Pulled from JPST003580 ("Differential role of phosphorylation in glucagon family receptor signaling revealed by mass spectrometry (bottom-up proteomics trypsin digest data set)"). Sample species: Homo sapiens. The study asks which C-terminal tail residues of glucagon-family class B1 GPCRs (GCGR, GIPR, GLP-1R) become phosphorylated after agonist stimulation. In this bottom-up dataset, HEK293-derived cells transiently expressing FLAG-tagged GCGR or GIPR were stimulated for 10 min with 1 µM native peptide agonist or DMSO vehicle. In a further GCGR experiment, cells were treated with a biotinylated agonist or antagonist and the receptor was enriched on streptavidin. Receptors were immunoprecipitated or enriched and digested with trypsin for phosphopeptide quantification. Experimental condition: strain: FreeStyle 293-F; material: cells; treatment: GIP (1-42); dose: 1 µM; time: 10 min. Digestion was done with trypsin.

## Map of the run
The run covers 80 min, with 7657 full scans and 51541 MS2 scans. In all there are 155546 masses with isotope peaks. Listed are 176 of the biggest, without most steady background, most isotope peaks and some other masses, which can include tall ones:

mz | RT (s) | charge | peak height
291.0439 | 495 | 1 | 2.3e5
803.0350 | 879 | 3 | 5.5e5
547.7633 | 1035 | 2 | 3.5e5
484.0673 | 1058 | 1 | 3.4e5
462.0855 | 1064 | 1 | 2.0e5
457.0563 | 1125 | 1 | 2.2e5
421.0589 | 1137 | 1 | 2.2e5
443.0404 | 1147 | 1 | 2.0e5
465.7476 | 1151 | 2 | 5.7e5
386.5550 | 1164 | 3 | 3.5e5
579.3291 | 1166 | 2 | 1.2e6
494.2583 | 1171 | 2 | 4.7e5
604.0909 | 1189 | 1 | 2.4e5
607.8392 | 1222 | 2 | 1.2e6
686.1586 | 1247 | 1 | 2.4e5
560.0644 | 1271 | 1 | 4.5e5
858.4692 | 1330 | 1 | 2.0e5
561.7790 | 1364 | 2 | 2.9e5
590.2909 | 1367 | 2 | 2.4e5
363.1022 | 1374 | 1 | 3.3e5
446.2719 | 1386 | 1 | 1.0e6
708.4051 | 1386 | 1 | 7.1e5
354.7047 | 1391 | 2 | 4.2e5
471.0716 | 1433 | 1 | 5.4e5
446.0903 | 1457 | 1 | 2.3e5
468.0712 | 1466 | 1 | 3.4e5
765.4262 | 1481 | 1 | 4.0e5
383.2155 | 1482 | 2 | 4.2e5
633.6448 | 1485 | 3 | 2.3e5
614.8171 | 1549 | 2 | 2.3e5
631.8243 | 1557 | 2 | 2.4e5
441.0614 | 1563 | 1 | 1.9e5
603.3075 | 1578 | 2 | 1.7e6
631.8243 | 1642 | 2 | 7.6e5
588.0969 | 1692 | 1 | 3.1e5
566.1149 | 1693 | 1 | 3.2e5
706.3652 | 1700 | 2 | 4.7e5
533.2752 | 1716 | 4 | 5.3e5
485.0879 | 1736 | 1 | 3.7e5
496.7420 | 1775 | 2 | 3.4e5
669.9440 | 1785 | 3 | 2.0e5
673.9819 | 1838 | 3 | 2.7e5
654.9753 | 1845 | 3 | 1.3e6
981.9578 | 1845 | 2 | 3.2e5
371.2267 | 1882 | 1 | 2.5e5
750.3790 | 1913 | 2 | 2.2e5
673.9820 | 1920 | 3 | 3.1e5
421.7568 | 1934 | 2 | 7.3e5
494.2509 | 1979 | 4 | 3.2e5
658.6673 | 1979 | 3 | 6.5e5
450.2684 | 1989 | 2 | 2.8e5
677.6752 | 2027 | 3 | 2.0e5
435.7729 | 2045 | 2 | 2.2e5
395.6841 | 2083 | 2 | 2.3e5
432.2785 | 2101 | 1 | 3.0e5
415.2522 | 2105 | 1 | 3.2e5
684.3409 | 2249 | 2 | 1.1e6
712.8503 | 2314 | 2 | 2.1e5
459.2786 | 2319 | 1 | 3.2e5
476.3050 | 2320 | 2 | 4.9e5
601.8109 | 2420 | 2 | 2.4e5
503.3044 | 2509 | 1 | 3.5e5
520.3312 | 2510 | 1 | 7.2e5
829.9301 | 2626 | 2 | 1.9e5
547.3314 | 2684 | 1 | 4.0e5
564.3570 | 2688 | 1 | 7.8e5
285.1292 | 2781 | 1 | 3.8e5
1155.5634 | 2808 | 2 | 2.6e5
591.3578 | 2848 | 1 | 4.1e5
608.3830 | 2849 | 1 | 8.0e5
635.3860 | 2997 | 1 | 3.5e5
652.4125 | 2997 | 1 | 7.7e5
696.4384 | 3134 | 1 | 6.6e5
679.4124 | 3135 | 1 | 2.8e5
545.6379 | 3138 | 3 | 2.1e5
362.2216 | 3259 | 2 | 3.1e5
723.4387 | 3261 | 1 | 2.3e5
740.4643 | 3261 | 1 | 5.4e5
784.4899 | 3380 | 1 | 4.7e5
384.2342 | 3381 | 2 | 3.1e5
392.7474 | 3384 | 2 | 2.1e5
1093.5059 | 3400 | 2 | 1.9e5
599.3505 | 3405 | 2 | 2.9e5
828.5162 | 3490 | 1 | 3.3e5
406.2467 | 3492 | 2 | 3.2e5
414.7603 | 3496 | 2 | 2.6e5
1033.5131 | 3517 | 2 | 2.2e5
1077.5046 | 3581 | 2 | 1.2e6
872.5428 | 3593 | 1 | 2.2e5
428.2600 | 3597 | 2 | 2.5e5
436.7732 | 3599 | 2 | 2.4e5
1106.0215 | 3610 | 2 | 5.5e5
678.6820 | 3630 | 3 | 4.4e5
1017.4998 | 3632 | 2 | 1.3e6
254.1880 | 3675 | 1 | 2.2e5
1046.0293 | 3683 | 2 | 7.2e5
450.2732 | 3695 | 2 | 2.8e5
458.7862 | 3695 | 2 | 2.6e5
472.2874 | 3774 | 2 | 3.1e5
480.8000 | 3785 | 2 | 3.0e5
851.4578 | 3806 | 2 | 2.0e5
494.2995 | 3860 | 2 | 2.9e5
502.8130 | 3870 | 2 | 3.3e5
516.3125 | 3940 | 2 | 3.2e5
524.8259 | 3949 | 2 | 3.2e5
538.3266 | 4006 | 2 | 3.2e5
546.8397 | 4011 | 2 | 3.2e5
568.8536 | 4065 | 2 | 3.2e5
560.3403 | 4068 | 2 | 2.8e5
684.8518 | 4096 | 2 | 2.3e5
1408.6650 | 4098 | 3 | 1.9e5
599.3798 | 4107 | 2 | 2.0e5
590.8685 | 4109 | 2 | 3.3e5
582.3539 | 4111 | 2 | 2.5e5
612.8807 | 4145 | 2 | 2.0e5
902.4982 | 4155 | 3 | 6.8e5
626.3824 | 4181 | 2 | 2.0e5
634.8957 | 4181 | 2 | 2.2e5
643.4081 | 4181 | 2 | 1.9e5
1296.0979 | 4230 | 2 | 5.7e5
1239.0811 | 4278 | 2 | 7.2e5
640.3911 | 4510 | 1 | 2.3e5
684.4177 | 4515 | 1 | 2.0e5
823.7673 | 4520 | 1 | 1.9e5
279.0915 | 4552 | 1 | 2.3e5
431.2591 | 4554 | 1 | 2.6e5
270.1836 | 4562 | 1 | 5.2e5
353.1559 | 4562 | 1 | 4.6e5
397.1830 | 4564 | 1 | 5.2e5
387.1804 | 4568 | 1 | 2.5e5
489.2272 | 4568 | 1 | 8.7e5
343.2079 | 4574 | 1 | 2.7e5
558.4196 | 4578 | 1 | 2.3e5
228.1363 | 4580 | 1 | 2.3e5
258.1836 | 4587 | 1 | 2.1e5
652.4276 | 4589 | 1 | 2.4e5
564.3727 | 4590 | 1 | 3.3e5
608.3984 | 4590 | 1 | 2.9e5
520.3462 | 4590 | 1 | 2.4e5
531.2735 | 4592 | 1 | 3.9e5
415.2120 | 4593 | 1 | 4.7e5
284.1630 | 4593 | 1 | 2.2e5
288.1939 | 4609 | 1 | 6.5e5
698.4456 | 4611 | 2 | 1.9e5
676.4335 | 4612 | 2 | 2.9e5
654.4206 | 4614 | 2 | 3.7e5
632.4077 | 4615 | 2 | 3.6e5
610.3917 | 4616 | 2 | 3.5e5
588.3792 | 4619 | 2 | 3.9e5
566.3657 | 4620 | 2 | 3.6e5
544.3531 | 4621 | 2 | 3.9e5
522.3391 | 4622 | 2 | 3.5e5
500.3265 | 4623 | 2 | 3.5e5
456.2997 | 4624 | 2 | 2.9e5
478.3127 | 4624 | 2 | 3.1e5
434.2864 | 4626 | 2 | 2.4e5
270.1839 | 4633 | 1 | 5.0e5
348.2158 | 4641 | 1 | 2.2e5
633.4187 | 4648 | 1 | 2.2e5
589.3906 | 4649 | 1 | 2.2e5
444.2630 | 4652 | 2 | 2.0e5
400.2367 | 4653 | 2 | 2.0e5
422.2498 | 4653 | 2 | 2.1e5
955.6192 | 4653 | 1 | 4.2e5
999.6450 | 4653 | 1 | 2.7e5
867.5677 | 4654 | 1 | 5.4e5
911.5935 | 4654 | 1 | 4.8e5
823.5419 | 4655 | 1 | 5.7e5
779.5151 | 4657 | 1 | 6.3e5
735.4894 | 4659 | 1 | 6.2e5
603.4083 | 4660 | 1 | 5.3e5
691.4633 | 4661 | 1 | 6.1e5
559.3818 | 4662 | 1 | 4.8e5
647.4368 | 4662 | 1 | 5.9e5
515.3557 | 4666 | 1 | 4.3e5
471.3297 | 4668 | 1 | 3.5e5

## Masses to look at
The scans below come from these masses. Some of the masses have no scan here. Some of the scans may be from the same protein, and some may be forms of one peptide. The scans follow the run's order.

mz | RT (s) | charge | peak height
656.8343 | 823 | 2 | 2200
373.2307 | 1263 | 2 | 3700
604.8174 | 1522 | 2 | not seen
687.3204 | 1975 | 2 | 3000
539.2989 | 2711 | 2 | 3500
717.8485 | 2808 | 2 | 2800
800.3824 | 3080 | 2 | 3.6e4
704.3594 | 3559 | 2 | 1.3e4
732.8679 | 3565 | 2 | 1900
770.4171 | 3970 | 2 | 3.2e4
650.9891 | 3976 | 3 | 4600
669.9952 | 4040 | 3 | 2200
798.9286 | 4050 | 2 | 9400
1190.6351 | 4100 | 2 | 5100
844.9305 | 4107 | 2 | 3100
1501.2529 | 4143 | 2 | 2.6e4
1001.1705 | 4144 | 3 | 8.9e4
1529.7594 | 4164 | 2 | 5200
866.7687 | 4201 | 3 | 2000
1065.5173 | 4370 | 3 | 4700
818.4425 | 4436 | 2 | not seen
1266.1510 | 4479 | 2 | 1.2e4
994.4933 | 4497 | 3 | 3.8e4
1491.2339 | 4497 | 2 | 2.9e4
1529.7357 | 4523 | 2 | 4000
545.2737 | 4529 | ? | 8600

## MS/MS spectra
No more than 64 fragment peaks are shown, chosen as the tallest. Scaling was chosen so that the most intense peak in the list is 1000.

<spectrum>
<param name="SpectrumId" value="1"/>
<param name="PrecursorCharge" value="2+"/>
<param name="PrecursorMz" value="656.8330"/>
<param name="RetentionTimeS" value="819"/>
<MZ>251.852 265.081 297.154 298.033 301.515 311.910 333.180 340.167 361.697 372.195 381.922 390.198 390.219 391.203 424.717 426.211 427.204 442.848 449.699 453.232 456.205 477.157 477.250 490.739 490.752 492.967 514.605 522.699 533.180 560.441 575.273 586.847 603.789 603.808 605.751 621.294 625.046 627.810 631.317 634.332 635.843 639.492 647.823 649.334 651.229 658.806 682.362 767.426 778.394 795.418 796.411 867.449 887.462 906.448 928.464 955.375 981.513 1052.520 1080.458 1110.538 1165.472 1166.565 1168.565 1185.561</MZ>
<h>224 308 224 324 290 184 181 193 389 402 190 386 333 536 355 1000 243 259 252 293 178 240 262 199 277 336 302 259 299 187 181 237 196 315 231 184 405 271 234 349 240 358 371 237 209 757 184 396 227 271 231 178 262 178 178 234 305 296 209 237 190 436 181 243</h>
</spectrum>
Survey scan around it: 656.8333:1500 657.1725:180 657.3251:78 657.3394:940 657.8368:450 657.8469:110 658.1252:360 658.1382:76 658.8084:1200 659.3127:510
Match: no confident match

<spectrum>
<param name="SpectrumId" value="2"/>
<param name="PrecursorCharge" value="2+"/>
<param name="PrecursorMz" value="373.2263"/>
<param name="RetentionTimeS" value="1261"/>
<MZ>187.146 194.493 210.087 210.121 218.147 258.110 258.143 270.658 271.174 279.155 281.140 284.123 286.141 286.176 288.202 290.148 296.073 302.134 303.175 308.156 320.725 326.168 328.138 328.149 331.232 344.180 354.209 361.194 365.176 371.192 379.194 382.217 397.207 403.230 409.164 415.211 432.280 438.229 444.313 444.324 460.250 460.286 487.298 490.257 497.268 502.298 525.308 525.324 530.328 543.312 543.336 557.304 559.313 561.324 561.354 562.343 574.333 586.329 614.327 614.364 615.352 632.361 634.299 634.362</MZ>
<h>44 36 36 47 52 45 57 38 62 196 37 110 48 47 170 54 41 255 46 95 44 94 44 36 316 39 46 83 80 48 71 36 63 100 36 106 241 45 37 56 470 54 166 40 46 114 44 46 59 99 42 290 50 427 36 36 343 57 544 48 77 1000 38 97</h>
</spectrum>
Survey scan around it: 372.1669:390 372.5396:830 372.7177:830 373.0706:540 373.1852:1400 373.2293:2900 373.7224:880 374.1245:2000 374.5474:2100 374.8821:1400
Match: LAETLAK (near certain)
Source protein: Ran GTPase-activating protein 1 (RANGAP1, P46060)
Ion assignments:
y2 218.147
y3 331.232
y4 432.280
y5 561.324
y6 632.361
b4 415.211
y5-H2O 543.312
b4-H2O 397.207
a3 286.176
int AET-H2O 284.123
int AET 302.134
int ETL-H2O 326.168
int ETL 344.180

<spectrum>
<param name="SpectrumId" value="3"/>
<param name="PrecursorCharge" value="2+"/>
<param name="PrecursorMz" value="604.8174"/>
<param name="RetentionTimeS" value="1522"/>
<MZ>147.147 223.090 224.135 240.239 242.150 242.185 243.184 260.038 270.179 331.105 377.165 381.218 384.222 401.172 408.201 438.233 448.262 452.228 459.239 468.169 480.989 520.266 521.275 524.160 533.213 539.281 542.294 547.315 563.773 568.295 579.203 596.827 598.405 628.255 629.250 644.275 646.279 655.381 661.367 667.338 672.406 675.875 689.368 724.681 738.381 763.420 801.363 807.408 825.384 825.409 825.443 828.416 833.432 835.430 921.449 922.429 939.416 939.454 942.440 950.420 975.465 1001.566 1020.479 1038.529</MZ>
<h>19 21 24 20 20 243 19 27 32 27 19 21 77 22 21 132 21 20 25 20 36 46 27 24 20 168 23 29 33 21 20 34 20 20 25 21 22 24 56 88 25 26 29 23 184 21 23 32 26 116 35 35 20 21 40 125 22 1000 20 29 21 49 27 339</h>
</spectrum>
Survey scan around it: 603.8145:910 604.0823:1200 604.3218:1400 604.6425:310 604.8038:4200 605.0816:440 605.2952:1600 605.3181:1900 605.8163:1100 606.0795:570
Match: [Carbamidomethyl]-IVNSAQTGSFK (likely)
Source protein: ATP synthase F(0) complex subunit g, mitochondrial (ATP5MG, O75964), if the peptide is right
Ion assignments:
y3 381.218
y4 438.233
y5 539.281
y6 667.338
y7 738.381
y8 825.409
y9 939.454
y10 1038.529
b2 270.179
b3 384.222
b5 542.294
b8 828.416
y5-H2O 521.275
y8-H2O 807.408
y9-H2O 921.449
y9-NH3 922.429
a2 242.185

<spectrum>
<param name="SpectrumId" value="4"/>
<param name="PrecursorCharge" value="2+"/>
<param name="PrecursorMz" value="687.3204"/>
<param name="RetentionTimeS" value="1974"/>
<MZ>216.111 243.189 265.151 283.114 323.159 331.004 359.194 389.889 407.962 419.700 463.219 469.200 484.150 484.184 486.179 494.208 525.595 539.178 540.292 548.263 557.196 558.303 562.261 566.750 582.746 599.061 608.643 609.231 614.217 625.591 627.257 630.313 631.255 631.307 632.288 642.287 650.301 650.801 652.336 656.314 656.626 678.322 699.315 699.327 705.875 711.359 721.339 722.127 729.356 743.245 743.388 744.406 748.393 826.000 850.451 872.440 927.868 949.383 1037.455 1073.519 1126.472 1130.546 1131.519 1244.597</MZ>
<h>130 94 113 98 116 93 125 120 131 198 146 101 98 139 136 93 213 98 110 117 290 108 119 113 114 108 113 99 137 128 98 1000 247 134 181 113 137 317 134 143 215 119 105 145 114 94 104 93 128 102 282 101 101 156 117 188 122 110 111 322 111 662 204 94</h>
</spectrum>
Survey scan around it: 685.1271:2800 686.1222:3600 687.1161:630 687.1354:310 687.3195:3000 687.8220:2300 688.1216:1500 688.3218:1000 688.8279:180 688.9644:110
Match: not identified

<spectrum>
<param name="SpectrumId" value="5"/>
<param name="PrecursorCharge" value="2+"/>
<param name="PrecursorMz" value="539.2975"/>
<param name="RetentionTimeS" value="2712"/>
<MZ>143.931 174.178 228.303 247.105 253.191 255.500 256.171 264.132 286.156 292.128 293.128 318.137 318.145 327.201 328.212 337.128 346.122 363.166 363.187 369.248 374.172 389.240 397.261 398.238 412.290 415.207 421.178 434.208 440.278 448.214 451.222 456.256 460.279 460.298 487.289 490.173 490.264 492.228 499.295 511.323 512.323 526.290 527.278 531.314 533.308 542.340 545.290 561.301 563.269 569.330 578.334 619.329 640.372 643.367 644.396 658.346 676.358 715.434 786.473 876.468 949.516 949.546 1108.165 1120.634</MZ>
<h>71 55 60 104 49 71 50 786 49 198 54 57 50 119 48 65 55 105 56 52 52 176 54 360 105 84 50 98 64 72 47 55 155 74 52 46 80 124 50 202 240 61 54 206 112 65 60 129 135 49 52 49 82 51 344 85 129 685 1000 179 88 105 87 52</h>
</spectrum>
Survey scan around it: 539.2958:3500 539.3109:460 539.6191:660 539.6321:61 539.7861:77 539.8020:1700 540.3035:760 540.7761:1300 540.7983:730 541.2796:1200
Match: [Carbamidomethyl]-AYAALAALEK (likely)
Source protein: Interleukin enhancer-binding factor 3 (ILF3, Q12906), if the peptide is right
Ion assignments:
y3 389.240
y4 460.279
y5 531.314
y6 644.396
y7 715.434
y8 786.473
y9 949.546
b2 292.128
b3 363.166
b4 434.208
a2 264.132
int AALA 327.201
int LAAL 369.248

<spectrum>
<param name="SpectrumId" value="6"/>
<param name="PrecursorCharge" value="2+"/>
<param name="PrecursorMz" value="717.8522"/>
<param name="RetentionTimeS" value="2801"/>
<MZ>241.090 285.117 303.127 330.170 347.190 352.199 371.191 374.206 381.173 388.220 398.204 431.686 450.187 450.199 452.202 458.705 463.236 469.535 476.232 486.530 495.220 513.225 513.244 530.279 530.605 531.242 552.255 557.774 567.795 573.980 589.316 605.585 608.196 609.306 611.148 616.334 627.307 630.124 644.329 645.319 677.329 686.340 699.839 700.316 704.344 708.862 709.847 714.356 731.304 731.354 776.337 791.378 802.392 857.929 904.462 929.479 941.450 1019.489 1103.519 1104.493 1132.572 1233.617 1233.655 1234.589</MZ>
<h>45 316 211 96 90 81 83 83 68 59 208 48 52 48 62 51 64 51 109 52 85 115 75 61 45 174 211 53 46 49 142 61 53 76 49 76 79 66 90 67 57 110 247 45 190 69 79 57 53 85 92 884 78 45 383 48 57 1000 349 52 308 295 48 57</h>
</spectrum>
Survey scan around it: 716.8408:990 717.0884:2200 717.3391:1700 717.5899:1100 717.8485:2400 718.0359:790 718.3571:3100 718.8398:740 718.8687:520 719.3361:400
Match: [Carbamidomethyl]-GSTLDLSDLEAEK (likely)
Source protein: Stearoyl-CoA desaturase (SCD, O00767), if the peptide is right
Ion assignments:
y3 347.190
y4 476.232
y5 589.316
y6 704.344
y7 791.378
y8 904.462
y9 1019.489
y10 1132.572
y11 1233.617
b3 303.127
b5 531.242
b6 644.329
b7 731.354
y3-NH3 330.170
y6-H2O 686.340
b3-H2O 285.117
b4-H2O 398.204
b5-H2O 513.225
b9-H2O 941.450

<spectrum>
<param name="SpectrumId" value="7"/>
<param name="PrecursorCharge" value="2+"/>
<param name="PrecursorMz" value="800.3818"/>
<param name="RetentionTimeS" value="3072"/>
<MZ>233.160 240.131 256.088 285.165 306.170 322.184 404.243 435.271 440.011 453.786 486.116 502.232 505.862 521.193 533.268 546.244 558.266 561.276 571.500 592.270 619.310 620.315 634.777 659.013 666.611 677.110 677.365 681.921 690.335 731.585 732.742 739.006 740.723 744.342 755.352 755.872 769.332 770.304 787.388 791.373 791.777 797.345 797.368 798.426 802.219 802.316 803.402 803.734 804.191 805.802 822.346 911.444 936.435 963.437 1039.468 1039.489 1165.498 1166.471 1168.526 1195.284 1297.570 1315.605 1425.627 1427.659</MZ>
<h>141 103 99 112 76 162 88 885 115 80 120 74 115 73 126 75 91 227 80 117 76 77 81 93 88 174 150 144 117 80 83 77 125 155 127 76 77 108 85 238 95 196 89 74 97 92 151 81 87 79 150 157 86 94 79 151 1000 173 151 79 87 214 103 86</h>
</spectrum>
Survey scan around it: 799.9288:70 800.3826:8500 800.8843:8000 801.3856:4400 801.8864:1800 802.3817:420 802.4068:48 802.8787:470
Match: [Carbamidomethyl]-ARFEELC[Carbamidomethyl]SDLFR (likely)
Source protein: Heat shock 70 kDa protein 1A (HSPA1A, P0DMV8) (or a close relative), if the peptide is right
Ion assignments:
y2 322.184
y3 435.271
y6 797.368
y8 1039.489
y9 1168.526
y10 1315.605
b2 285.165
b4 561.276
b6 803.402
b7 963.437
b9 1165.498
b11 1425.627
y4-NH3 533.268
y5-H2O 619.310
y5-NH3 620.315
y10-H2O 1297.570
a3 404.243
p-H2O²⁺ 791.373

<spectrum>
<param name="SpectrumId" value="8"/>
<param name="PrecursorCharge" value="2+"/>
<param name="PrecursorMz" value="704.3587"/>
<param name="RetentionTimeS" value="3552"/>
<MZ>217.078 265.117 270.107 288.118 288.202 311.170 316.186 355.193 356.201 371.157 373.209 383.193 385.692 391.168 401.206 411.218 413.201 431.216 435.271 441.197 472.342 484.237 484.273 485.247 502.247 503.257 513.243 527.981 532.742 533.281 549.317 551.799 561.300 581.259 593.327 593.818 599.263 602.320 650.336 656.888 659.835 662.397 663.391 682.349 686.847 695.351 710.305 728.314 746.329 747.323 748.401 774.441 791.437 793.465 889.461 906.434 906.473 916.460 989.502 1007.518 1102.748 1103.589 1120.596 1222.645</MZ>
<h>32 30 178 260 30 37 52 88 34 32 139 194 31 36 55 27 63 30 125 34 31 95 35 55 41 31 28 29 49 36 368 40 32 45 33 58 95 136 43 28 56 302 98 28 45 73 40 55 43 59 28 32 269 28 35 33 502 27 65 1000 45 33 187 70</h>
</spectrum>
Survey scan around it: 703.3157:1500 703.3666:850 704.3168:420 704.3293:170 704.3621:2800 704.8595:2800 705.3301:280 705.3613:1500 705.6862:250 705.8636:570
Match: ADTLTDEINFLR (near certain)
Source protein: Keratin, type II cytoskeletal 6A (KRT6A, P02538) (or a close relative), a common contaminant
Ion assignments:
y2 288.202
y3 435.271
y4 549.317
y5 662.397
y6 791.437
y7 906.473
y8 1007.518
y9 1120.596
b3 288.118
b4 401.206
b5 502.247
b7 746.329
y8-H2O 989.502
y9-NH3 1103.589
y9-H2O²⁺ 551.799
y10-H2O²⁺ 602.320
y11-H2O²⁺ 659.835
b3-H2O 270.107
b4-H2O 383.193
b5-H2O 484.237
b6-H2O 599.263
b7-H2O 728.314
a4 373.209
p-H2O²⁺ 695.351
int TLT 316.186
int DTLT 431.216

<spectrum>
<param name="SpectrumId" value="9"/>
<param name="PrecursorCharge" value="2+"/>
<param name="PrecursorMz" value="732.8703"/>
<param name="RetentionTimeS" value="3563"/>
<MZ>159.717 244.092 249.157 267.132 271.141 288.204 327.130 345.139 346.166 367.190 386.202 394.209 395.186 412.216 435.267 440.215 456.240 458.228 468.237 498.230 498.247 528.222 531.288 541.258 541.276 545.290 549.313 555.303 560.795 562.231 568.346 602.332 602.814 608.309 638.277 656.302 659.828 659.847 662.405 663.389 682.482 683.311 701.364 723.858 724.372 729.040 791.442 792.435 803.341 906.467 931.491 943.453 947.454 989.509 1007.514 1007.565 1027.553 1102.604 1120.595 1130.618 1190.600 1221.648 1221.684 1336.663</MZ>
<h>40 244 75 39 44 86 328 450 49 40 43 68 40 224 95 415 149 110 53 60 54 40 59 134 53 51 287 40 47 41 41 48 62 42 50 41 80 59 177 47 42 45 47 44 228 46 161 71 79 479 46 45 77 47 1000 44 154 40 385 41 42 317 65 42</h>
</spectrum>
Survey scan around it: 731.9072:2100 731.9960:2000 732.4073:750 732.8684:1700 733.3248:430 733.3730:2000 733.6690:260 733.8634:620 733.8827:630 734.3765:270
Against scan 8, the neutral mass is about 57.02 Da heavier. The peaks in common include that scan's y2, y3, y4, y5, y6, y7, y8 and y9. Shifted by that mass: scan 8's b3 to 345.139, b4 to 458.228, b7 to 803.341.
Match: [Carbamidomethyl]-ADTLTDEINFLR (very likely)
Source protein: Keratin, type II cytoskeletal 6A (KRT6A, P02538) (or a close relative), a common contaminant
Ion assignments:
y2 288.204
y3 435.267
y4 549.313
y5 662.405
y6 791.442
y7 906.467
y8 1007.514
y9 1120.595
y9²⁺ 560.795
y10 1221.648
y11 1336.663
b2 244.092
b3 345.139
b4 458.228
b7 803.341
y8-H2O 989.509
y9-H2O 1102.604
y10-H2O²⁺ 602.332
y10-NH3²⁺ 602.814
y11-H2O²⁺ 659.828
b3-H2O 327.130
b4-H2O 440.215
b5-H2O 541.258
p-H2O²⁺ 723.858

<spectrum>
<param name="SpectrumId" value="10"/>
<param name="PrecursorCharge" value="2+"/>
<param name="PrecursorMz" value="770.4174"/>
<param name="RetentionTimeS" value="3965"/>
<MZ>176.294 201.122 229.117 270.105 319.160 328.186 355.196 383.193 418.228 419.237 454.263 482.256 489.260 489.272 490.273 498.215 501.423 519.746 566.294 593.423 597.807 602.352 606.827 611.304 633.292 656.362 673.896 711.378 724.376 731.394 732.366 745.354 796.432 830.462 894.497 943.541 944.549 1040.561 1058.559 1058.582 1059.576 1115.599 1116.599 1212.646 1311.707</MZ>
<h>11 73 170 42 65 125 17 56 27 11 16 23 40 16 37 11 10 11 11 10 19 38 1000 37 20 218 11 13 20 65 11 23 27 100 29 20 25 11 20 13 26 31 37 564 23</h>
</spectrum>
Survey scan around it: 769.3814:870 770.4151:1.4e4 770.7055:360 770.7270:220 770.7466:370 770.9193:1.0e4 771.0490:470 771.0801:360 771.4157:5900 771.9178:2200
Match: DIVPGDIVEIAVGDK (near certain)
Source protein: Sarcoplasmic/endoplasmic reticulum calcium ATPase 2 (ATP2A2, P16615)
Ion assignments:
y3 319.160
y4 418.228
y5 489.272
y6 602.352
y7 731.394
y8 830.462
y9 943.541
y10 1058.582
y11 1115.599
y12 1212.646
y12²⁺ 606.827
y13 1311.707
y13²⁺ 656.362
b2 229.117
b3 328.186
b5 482.256
y10-H2O 1040.561
a2 201.122
a5 454.263
int PGDI 383.193
int PGDIVE 611.304
y11 isotope 1116.599

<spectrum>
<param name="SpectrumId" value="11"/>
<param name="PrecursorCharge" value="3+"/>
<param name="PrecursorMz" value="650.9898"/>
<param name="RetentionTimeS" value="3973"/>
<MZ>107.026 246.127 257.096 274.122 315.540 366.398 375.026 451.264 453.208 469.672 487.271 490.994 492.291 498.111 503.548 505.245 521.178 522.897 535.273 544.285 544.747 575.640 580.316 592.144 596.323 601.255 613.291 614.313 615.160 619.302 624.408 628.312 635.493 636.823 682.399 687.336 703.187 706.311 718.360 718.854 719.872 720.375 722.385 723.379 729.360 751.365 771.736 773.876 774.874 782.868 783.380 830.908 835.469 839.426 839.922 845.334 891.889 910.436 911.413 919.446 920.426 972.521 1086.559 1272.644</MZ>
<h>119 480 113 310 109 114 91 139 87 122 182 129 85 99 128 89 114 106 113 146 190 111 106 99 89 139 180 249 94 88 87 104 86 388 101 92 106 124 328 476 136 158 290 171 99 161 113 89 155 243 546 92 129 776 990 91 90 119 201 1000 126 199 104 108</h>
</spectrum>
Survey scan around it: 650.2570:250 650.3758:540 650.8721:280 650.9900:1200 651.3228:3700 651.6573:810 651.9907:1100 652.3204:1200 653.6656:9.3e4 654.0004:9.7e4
Match: IC[Carbamidomethyl]LEYWNHLAAELYR (near certain)
Source protein: Exportin-1 (XPO1, O14980)
Ion assignments:
y3 451.264
y4 580.316
y6 722.385
y7 835.469
y8 972.521
y9 1086.559
y10 1272.644
y10²⁺ 636.823
y11²⁺ 718.360
y12²⁺ 782.868
y13²⁺ 839.426
y14²⁺ 919.446
y14³⁺ 613.291
b2 274.122
y9-NH3²⁺ 535.273
y10-NH3²⁺ 628.312
y12-H2O²⁺ 773.876
y13-NH3²⁺ 830.908
y14-H2O²⁺ 910.436
a2 246.127
int YWNH 601.255
y13²⁺ isotope 839.922

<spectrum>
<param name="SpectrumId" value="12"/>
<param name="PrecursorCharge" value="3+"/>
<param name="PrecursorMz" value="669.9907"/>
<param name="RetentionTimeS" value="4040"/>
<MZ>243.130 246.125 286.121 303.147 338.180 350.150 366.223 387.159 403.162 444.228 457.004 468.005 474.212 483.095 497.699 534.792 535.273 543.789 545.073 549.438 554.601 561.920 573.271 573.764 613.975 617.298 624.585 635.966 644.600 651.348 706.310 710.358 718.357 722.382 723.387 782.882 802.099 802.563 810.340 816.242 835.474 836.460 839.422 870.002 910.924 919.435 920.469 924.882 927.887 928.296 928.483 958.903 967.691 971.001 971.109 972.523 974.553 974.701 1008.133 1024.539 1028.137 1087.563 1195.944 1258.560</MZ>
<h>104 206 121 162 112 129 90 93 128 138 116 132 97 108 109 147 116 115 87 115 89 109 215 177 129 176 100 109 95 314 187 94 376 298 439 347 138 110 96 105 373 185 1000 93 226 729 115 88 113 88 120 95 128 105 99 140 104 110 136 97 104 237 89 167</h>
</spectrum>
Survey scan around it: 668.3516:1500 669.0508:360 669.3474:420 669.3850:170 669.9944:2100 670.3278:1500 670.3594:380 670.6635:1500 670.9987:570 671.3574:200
Against scan 11, this peptide measures about 57.00 Da heavier. Recurring here: scan 11's y6, y7, y8, y11²⁺, y12²⁺, y13²⁺ and y14²⁺.
Match: [Carbamidomethyl]-IC[Carbamidomethyl]LEYWNHLAAELYR (very likely)
Source protein: Exportin-1 (XPO1, O14980)
Ion assignments:
y2 338.180
y5 651.348
y6 722.382
y7 835.474
y8 972.523
y9²⁺ 543.789
y11²⁺ 718.357
y12²⁺ 782.882
y13²⁺ 839.422
y14²⁺ 919.435
b3 444.228
b4 573.271
y9-H2O²⁺ 534.792
y9-NH3²⁺ 535.273
y14-NH3²⁺ 910.924
a2 303.147
int YW 350.150
int C[Carbamidomethyl]LE 403.162

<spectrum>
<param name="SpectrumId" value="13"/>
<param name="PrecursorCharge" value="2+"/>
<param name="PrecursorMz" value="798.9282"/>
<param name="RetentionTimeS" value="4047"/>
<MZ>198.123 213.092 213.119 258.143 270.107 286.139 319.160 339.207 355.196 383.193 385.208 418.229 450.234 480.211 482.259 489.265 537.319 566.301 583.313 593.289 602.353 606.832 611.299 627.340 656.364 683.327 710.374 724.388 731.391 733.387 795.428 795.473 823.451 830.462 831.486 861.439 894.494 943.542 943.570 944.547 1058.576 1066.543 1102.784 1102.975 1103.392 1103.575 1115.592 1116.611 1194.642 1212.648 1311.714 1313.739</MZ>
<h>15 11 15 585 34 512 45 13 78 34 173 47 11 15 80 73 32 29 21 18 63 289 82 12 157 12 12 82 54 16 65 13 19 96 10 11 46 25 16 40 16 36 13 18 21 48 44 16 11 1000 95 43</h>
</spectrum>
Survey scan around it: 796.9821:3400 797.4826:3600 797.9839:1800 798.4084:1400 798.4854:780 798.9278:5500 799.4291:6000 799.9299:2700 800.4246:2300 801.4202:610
Against scan 10, the neutral mass is about 57.02 Da heavier. Shared peaks include scan 10's y8, y9, y10, y11, y12, y12²⁺, y13 and y13²⁺. Moved by the same mass: that scan's b2 to 286.139, b3 to 385.208.
Match: [Carbamidomethyl]-DIVPGDIVEIAVGDK (likely)
Source protein: Sarcoplasmic/endoplasmic reticulum calcium ATPase 2 (ATP2A2, P16615), if the peptide is right
Ion assignments:
y3 319.160
y4 418.229
y5 489.265
y6 602.353
y7 731.391
y8 830.462
y9 943.542
y10 1058.576
y11 1115.592
y12 1212.648
y12²⁺ 606.832
y13 1311.714
y13²⁺ 656.364
b2 286.139
b3 385.208
b4 482.259
y12-H2O 1194.642
a2 258.143
int PGD 270.107
int PGDI 383.193
int PGDIVE 611.299

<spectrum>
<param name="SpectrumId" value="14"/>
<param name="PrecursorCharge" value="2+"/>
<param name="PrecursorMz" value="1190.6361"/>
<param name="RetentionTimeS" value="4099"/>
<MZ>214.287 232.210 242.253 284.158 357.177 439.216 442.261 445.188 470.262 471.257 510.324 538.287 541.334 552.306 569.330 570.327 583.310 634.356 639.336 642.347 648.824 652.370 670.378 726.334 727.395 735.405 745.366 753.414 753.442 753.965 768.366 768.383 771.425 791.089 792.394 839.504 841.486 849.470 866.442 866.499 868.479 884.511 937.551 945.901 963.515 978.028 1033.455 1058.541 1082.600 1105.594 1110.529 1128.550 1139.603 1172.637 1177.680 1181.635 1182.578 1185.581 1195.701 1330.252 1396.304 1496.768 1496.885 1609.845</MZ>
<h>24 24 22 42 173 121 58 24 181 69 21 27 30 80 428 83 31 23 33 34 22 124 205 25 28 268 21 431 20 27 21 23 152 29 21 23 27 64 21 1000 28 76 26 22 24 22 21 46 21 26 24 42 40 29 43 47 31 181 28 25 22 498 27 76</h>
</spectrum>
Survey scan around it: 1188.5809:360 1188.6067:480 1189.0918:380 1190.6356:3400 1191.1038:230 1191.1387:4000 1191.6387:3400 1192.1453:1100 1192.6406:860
Match: [Carbamidomethyl]-LGEIVTTIPTIGFNVETVEYK (likely)
Source protein: ADP-ribosylation factor 4 (ARF4, P18085) (or a close relative), if the peptide is right
Ion assignments:
y3 439.216
y4 538.287
y5 639.336
y6 768.383
y9 1128.550
y10 1185.581
y13 1496.768
y14 1609.845
y20²⁺ 1105.594
b3 357.177
b4 470.262
b5 569.330
b6 670.378
b7 771.425
b8 884.511
b10 1082.600
b11 1195.701
b6-H2O 652.370
b7-H2O 753.414
b8-H2O 866.499
b11-H2O 1177.680
a5 541.334
p-H2O²⁺ 1181.635

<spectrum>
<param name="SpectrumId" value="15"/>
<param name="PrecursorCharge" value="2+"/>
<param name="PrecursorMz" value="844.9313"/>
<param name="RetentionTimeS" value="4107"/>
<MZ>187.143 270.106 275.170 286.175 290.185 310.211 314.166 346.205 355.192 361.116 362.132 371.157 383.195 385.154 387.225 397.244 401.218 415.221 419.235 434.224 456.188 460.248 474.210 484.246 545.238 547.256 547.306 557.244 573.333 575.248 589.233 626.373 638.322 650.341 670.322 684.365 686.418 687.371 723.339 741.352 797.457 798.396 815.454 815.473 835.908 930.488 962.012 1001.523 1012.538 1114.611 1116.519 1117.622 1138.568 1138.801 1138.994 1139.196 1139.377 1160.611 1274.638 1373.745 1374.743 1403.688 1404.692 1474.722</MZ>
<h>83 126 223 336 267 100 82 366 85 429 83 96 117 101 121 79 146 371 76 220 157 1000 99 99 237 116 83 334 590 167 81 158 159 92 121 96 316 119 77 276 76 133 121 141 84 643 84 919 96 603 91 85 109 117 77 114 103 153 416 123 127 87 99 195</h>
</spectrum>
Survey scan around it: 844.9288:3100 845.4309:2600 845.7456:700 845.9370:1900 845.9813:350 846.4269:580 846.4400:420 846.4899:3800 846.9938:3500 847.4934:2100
Match: unidentified

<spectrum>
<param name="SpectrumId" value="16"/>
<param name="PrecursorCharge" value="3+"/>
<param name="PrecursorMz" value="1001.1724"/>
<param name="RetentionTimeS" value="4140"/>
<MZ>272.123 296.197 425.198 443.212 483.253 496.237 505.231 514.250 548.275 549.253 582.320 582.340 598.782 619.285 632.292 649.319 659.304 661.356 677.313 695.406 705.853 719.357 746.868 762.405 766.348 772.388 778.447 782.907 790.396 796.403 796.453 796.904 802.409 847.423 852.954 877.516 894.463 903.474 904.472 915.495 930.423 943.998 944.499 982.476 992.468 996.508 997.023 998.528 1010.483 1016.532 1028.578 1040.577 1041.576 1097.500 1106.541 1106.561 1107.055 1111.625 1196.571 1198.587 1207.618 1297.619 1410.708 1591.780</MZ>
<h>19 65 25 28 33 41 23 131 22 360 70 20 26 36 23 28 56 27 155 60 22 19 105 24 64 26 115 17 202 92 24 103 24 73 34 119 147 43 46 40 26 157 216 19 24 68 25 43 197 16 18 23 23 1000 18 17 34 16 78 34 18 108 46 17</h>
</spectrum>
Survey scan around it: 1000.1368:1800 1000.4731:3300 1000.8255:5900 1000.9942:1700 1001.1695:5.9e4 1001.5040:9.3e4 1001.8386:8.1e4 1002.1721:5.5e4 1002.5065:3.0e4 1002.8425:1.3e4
Match: EIAEAYLGYPVTNAVITVPAYFNDSQR (near certain)
Source protein: Heat shock 70 kDa protein 1A (HSPA1A, P0DMV8)
Ion assignments:
y4 505.231
y5 619.285
y6 766.348
y9 1097.500
y9²⁺ 549.253
y10 1196.571
y10²⁺ 598.782
y11 1297.619
y11²⁺ 649.319
y12 1410.708
y12²⁺ 705.853
y18²⁺ 996.508
y20²⁺ 1106.561
b4 443.212
b5 514.250
b6 677.313
b7 790.396
b8 847.423
b9 1010.483
b15 1591.780
y13-NH3²⁺ 746.868
b4-H2O 425.198
b5-H2O 496.237
b6-H2O 659.304
b7-H2O 772.388
b9-H2O 992.468
a7 762.405
int AEA 272.123
int PVTNA 483.253
int PVTNAV 582.320
y20²⁺ isotope 1107.055

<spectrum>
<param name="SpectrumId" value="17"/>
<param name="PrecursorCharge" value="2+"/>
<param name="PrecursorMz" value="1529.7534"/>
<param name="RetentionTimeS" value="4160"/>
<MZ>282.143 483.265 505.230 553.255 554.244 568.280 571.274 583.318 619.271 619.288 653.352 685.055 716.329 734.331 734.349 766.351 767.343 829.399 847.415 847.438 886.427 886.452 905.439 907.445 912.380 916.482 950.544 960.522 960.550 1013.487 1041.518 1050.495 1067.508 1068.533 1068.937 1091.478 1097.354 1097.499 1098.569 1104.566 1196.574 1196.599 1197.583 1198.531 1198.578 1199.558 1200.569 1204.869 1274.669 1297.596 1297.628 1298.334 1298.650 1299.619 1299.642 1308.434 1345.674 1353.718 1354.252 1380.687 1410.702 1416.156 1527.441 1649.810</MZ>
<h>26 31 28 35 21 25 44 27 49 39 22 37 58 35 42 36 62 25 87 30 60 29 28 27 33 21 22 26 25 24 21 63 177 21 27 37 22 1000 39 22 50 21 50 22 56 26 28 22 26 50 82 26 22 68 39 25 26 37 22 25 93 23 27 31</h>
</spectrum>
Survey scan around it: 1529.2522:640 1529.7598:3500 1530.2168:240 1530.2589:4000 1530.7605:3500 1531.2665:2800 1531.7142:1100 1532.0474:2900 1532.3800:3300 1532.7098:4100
Match: [Carbamidomethyl]-EIAEAYLGYPVTNAVITVPAYFNDSQR (toss-up)
Source protein: Heat shock 70 kDa protein 1A (HSPA1A, P0DMV8), if the peptide is right
Ion assignments:
y4 505.230
y5 619.271
y6 766.351
y9 1097.499
y10 1196.574
y11 1297.628
y12 1410.702
b5 571.274
b6 734.331
b7 847.415
b9 1067.508
y7-NH3 912.380
b2-H2O 282.143
b5-H2O 553.255
b6-H2O 716.329
b7-H2O 829.399
b8-H2O 886.427
y10 isotope 1197.583
y10 2nd isotope 1198.578

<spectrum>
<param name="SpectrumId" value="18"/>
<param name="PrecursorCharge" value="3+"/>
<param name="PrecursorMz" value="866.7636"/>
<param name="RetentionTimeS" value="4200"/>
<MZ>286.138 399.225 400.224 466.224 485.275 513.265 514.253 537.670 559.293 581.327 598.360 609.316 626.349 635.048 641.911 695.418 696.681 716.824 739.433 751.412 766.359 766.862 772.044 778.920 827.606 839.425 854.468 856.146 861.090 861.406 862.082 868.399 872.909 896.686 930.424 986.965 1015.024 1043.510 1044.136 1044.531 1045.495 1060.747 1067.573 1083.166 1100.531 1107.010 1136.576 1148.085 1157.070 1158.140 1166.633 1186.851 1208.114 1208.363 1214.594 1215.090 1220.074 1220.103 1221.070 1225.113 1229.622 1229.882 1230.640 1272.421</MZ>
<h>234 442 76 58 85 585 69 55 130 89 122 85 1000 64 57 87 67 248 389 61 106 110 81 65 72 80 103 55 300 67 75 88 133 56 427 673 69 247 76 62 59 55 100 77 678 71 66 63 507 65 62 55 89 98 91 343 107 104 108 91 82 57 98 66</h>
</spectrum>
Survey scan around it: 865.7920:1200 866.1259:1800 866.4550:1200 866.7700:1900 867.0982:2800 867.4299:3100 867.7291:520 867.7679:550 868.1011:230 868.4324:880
Match: [Carbamidomethyl]-LDINLLDNVVNC[Carbamidomethyl]LYHGEGAQQR (very likely)
Source protein: Exportin-1 (XPO1, O14980)
Ion assignments:
y5 559.293
y12²⁺ 716.824
y13²⁺ 766.359
y15²⁺ 872.909
y16²⁺ 930.424
y17²⁺ 986.965
y18²⁺ 1043.510
y19²⁺ 1100.531
y20²⁺ 1157.070
y21²⁺ 1214.594
b2 286.138
b3 399.225
b4 513.265
b5 626.349
b6 739.433
b7 854.468
b9 1067.573
b10 1166.633
b5-NH3 609.316
p-NH3³⁺ 861.090
y13²⁺ isotope 766.862

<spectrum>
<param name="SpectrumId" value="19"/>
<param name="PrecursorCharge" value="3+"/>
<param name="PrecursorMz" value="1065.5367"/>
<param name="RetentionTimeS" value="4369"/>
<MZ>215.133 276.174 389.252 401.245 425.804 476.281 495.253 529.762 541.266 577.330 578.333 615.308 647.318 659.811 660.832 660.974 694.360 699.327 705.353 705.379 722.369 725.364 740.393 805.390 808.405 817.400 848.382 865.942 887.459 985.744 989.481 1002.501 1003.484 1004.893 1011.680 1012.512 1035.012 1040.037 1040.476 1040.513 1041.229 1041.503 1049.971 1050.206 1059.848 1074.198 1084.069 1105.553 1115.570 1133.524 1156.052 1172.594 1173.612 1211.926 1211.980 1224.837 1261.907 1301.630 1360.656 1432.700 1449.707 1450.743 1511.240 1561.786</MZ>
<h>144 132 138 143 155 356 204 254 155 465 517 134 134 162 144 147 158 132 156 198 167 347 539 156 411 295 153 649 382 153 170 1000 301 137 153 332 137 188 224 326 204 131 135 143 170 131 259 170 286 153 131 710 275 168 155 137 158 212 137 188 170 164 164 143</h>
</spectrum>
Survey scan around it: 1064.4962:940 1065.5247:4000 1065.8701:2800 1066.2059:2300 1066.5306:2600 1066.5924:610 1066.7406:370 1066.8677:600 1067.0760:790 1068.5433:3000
Match: no peptide assigned

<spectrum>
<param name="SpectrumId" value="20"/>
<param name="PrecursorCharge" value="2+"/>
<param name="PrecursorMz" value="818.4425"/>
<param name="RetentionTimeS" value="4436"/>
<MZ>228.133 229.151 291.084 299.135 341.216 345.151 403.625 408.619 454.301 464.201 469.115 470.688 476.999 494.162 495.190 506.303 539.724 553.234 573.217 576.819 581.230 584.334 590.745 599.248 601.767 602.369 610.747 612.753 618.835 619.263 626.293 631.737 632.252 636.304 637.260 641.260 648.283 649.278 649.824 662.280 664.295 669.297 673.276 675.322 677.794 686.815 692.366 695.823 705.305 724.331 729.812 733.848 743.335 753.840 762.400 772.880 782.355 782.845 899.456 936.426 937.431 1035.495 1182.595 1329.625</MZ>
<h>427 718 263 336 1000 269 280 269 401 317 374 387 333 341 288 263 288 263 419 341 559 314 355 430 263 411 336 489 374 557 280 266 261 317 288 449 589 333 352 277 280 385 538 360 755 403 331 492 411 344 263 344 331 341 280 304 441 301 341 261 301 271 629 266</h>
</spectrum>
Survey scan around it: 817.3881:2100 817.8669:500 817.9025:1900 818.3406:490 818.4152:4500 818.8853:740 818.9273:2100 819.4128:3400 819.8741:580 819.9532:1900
Match: [Carbamidomethyl]-GLLLFVDEADAFLR (toss-up)
Source protein: ATPase family AAA domain-containing protein 3A (ATAD3A, Q9NVI7) (or a close relative), if the peptide is right
Ion assignments:
y4 506.303
y6 692.366
y8 936.426
y9 1035.495
y10 1182.595
b2 228.133
b3 341.216
b4 454.301
y8 isotope 937.431

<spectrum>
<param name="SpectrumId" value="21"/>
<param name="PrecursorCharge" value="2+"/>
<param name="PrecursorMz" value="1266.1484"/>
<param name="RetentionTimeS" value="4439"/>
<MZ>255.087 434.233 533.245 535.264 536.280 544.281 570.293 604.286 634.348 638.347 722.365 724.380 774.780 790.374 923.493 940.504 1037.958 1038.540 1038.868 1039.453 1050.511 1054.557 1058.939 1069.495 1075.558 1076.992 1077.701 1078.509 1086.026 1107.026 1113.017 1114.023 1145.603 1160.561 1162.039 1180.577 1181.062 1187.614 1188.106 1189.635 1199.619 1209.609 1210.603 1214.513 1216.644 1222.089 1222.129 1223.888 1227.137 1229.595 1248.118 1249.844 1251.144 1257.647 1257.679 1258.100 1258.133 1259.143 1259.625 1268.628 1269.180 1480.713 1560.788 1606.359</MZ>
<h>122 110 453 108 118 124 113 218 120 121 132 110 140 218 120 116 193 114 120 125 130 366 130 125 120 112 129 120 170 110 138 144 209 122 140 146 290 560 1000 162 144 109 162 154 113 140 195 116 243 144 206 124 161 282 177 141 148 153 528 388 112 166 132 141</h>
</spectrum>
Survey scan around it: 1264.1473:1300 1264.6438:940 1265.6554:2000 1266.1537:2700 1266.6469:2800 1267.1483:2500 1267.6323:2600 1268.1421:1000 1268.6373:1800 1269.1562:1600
Match: GVPQ[Deamidated]IEVTFDIDANGILNVTATDK (toss-up)
Source protein: Heat shock 70 kDa protein 1A (HSPA1A, P0DMV8) (or a close relative), if the peptide is right
Ion assignments:
y4 434.233
y5 535.264
y6 634.348
y11 1145.603
y12 1216.644
y22²⁺ 1188.106
b7 724.380
y12-NH3 1199.619
b10-H2O 1069.495
p-NH3²⁺ 1257.647

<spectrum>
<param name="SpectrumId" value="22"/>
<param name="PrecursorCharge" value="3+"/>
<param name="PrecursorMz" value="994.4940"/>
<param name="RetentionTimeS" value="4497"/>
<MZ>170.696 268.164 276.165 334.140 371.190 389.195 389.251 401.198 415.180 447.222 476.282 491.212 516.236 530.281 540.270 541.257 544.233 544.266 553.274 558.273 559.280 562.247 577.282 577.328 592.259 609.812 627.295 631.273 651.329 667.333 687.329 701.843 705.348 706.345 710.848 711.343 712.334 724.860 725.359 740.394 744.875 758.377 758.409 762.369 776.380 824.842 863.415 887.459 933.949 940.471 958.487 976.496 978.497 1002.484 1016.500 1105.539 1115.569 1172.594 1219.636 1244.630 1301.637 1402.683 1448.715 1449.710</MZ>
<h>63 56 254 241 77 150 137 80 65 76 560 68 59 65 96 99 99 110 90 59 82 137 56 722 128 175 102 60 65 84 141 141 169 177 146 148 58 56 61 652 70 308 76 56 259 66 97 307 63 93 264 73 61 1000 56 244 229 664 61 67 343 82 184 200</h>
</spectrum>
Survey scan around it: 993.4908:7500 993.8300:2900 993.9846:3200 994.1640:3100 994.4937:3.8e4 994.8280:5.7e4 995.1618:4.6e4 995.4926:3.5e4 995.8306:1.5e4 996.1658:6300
Match: TLSSSTQASLEIDSLFEGIDFYTSITR (near certain)
Source protein: Heat shock 70 kDa protein 1A (HSPA1A, P0DMV8)
Ion assignments:
y2 276.165
y3 389.251
y4 476.282
y5 577.328
y6 740.394
y7 887.459
y8 1002.484
y9 1115.569
y10 1172.594
y11 1301.637
y11²⁺ 651.329
y12 1448.715
y12²⁺ 724.860
b6 577.282
b7 705.348
b8 776.380
b9 863.415
b10 976.496
b11 1105.539
y22-H2O²⁺ 1244.630
b4-H2O 371.190
b6-H2O 559.280
b7-H2O 687.329
b8-H2O 758.377
b10-H2O 958.487
b14-H2O 1402.683
int FEG 334.140
int EGID 415.180
int LFEG 447.222
y12²⁺ isotope 725.359
y12 isotope 1449.710

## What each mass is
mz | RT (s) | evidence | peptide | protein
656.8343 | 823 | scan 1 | no label | -
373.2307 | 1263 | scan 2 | LAETLAK | RANGAP1
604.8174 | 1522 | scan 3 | [Carbamidomethyl]-IVNSAQTGSFK (uncertain) | ATP5MG, if the peptide is right
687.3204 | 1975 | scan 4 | no label | -
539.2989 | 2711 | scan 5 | [Carbamidomethyl]-AYAALAALEK (uncertain) | ILF3, if the peptide is right
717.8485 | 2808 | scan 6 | [Carbamidomethyl]-GSTLDLSDLEAEK (uncertain) | SCD, if the peptide is right
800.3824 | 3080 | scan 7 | [Carbamidomethyl]-ARFEELC[Carbamidomethyl]SDLFR (uncertain) | HSPA1A (or a close relative), if the peptide is right
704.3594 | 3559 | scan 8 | ADTLTDEINFLR | KRT6A (or a close relative), a contaminant
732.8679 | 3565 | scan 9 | [Carbamidomethyl]-ADTLTDEINFLR | KRT6A (or a close relative), a contaminant
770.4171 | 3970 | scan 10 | DIVPGDIVEIAVGDK | ATP2A2
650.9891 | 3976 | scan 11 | IC[Carbamidomethyl]LEYWNHLAAELYR | XPO1
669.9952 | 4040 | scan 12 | [Carbamidomethyl]-IC[Carbamidomethyl]LEYWNHLAAELYR | XPO1
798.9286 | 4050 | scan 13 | [Carbamidomethyl]-DIVPGDIVEIAVGDK (uncertain) | ATP2A2, if the peptide is right
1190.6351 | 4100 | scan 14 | [Carbamidomethyl]-LGEIVTTIPTIGFNVETVEYK (uncertain) | ARF4 (or a close relative), if the peptide is right
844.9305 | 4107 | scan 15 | no label | -
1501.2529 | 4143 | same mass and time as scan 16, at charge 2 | EIAEAYLGYPVTNAVITVPAYFNDSQR | HSPA1A
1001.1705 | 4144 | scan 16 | EIAEAYLGYPVTNAVITVPAYFNDSQR | HSPA1A
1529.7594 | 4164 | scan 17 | [Carbamidomethyl]-EIAEAYLGYPVTNAVITVPAYFNDSQR (only a guess) | HSPA1A, if the peptide is right
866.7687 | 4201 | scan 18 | [Carbamidomethyl]-LDINLLDNVVNC[Carbamidomethyl]LYHGEGAQQR | XPO1
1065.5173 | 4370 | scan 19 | no label | -
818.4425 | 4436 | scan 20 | [Carbamidomethyl]-GLLLFVDEADAFLR (only a guess) | ATAD3A (or a close relative), if the peptide is right
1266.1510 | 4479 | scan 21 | GVPQ[Deamidated]IEVTFDIDANGILNVTATDK (only a guess) | HSPA1A (or a close relative), if the peptide is right
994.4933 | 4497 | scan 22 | TLSSSTQASLEIDSLFEGIDFYTSITR | HSPA1A
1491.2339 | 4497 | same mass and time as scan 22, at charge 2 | TLSSSTQASLEIDSLFEGIDFYTSITR | HSPA1A
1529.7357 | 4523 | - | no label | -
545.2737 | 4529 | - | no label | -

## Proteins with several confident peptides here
- Scans 11, 12 and 18: 2 peptides of Exportin-1 (XPO1, O14980). These scans cover residues 23-44 and 368-382 of its 1071 residues.
- Scans 16 and 22: 2 peptides of Heat shock 70 kDa protein 1A (HSPA1A, P0DMV8). These scans cover residues 129-155 and 273-299 of its 641 residues. Scans 7, 17 and 21 may belong here too.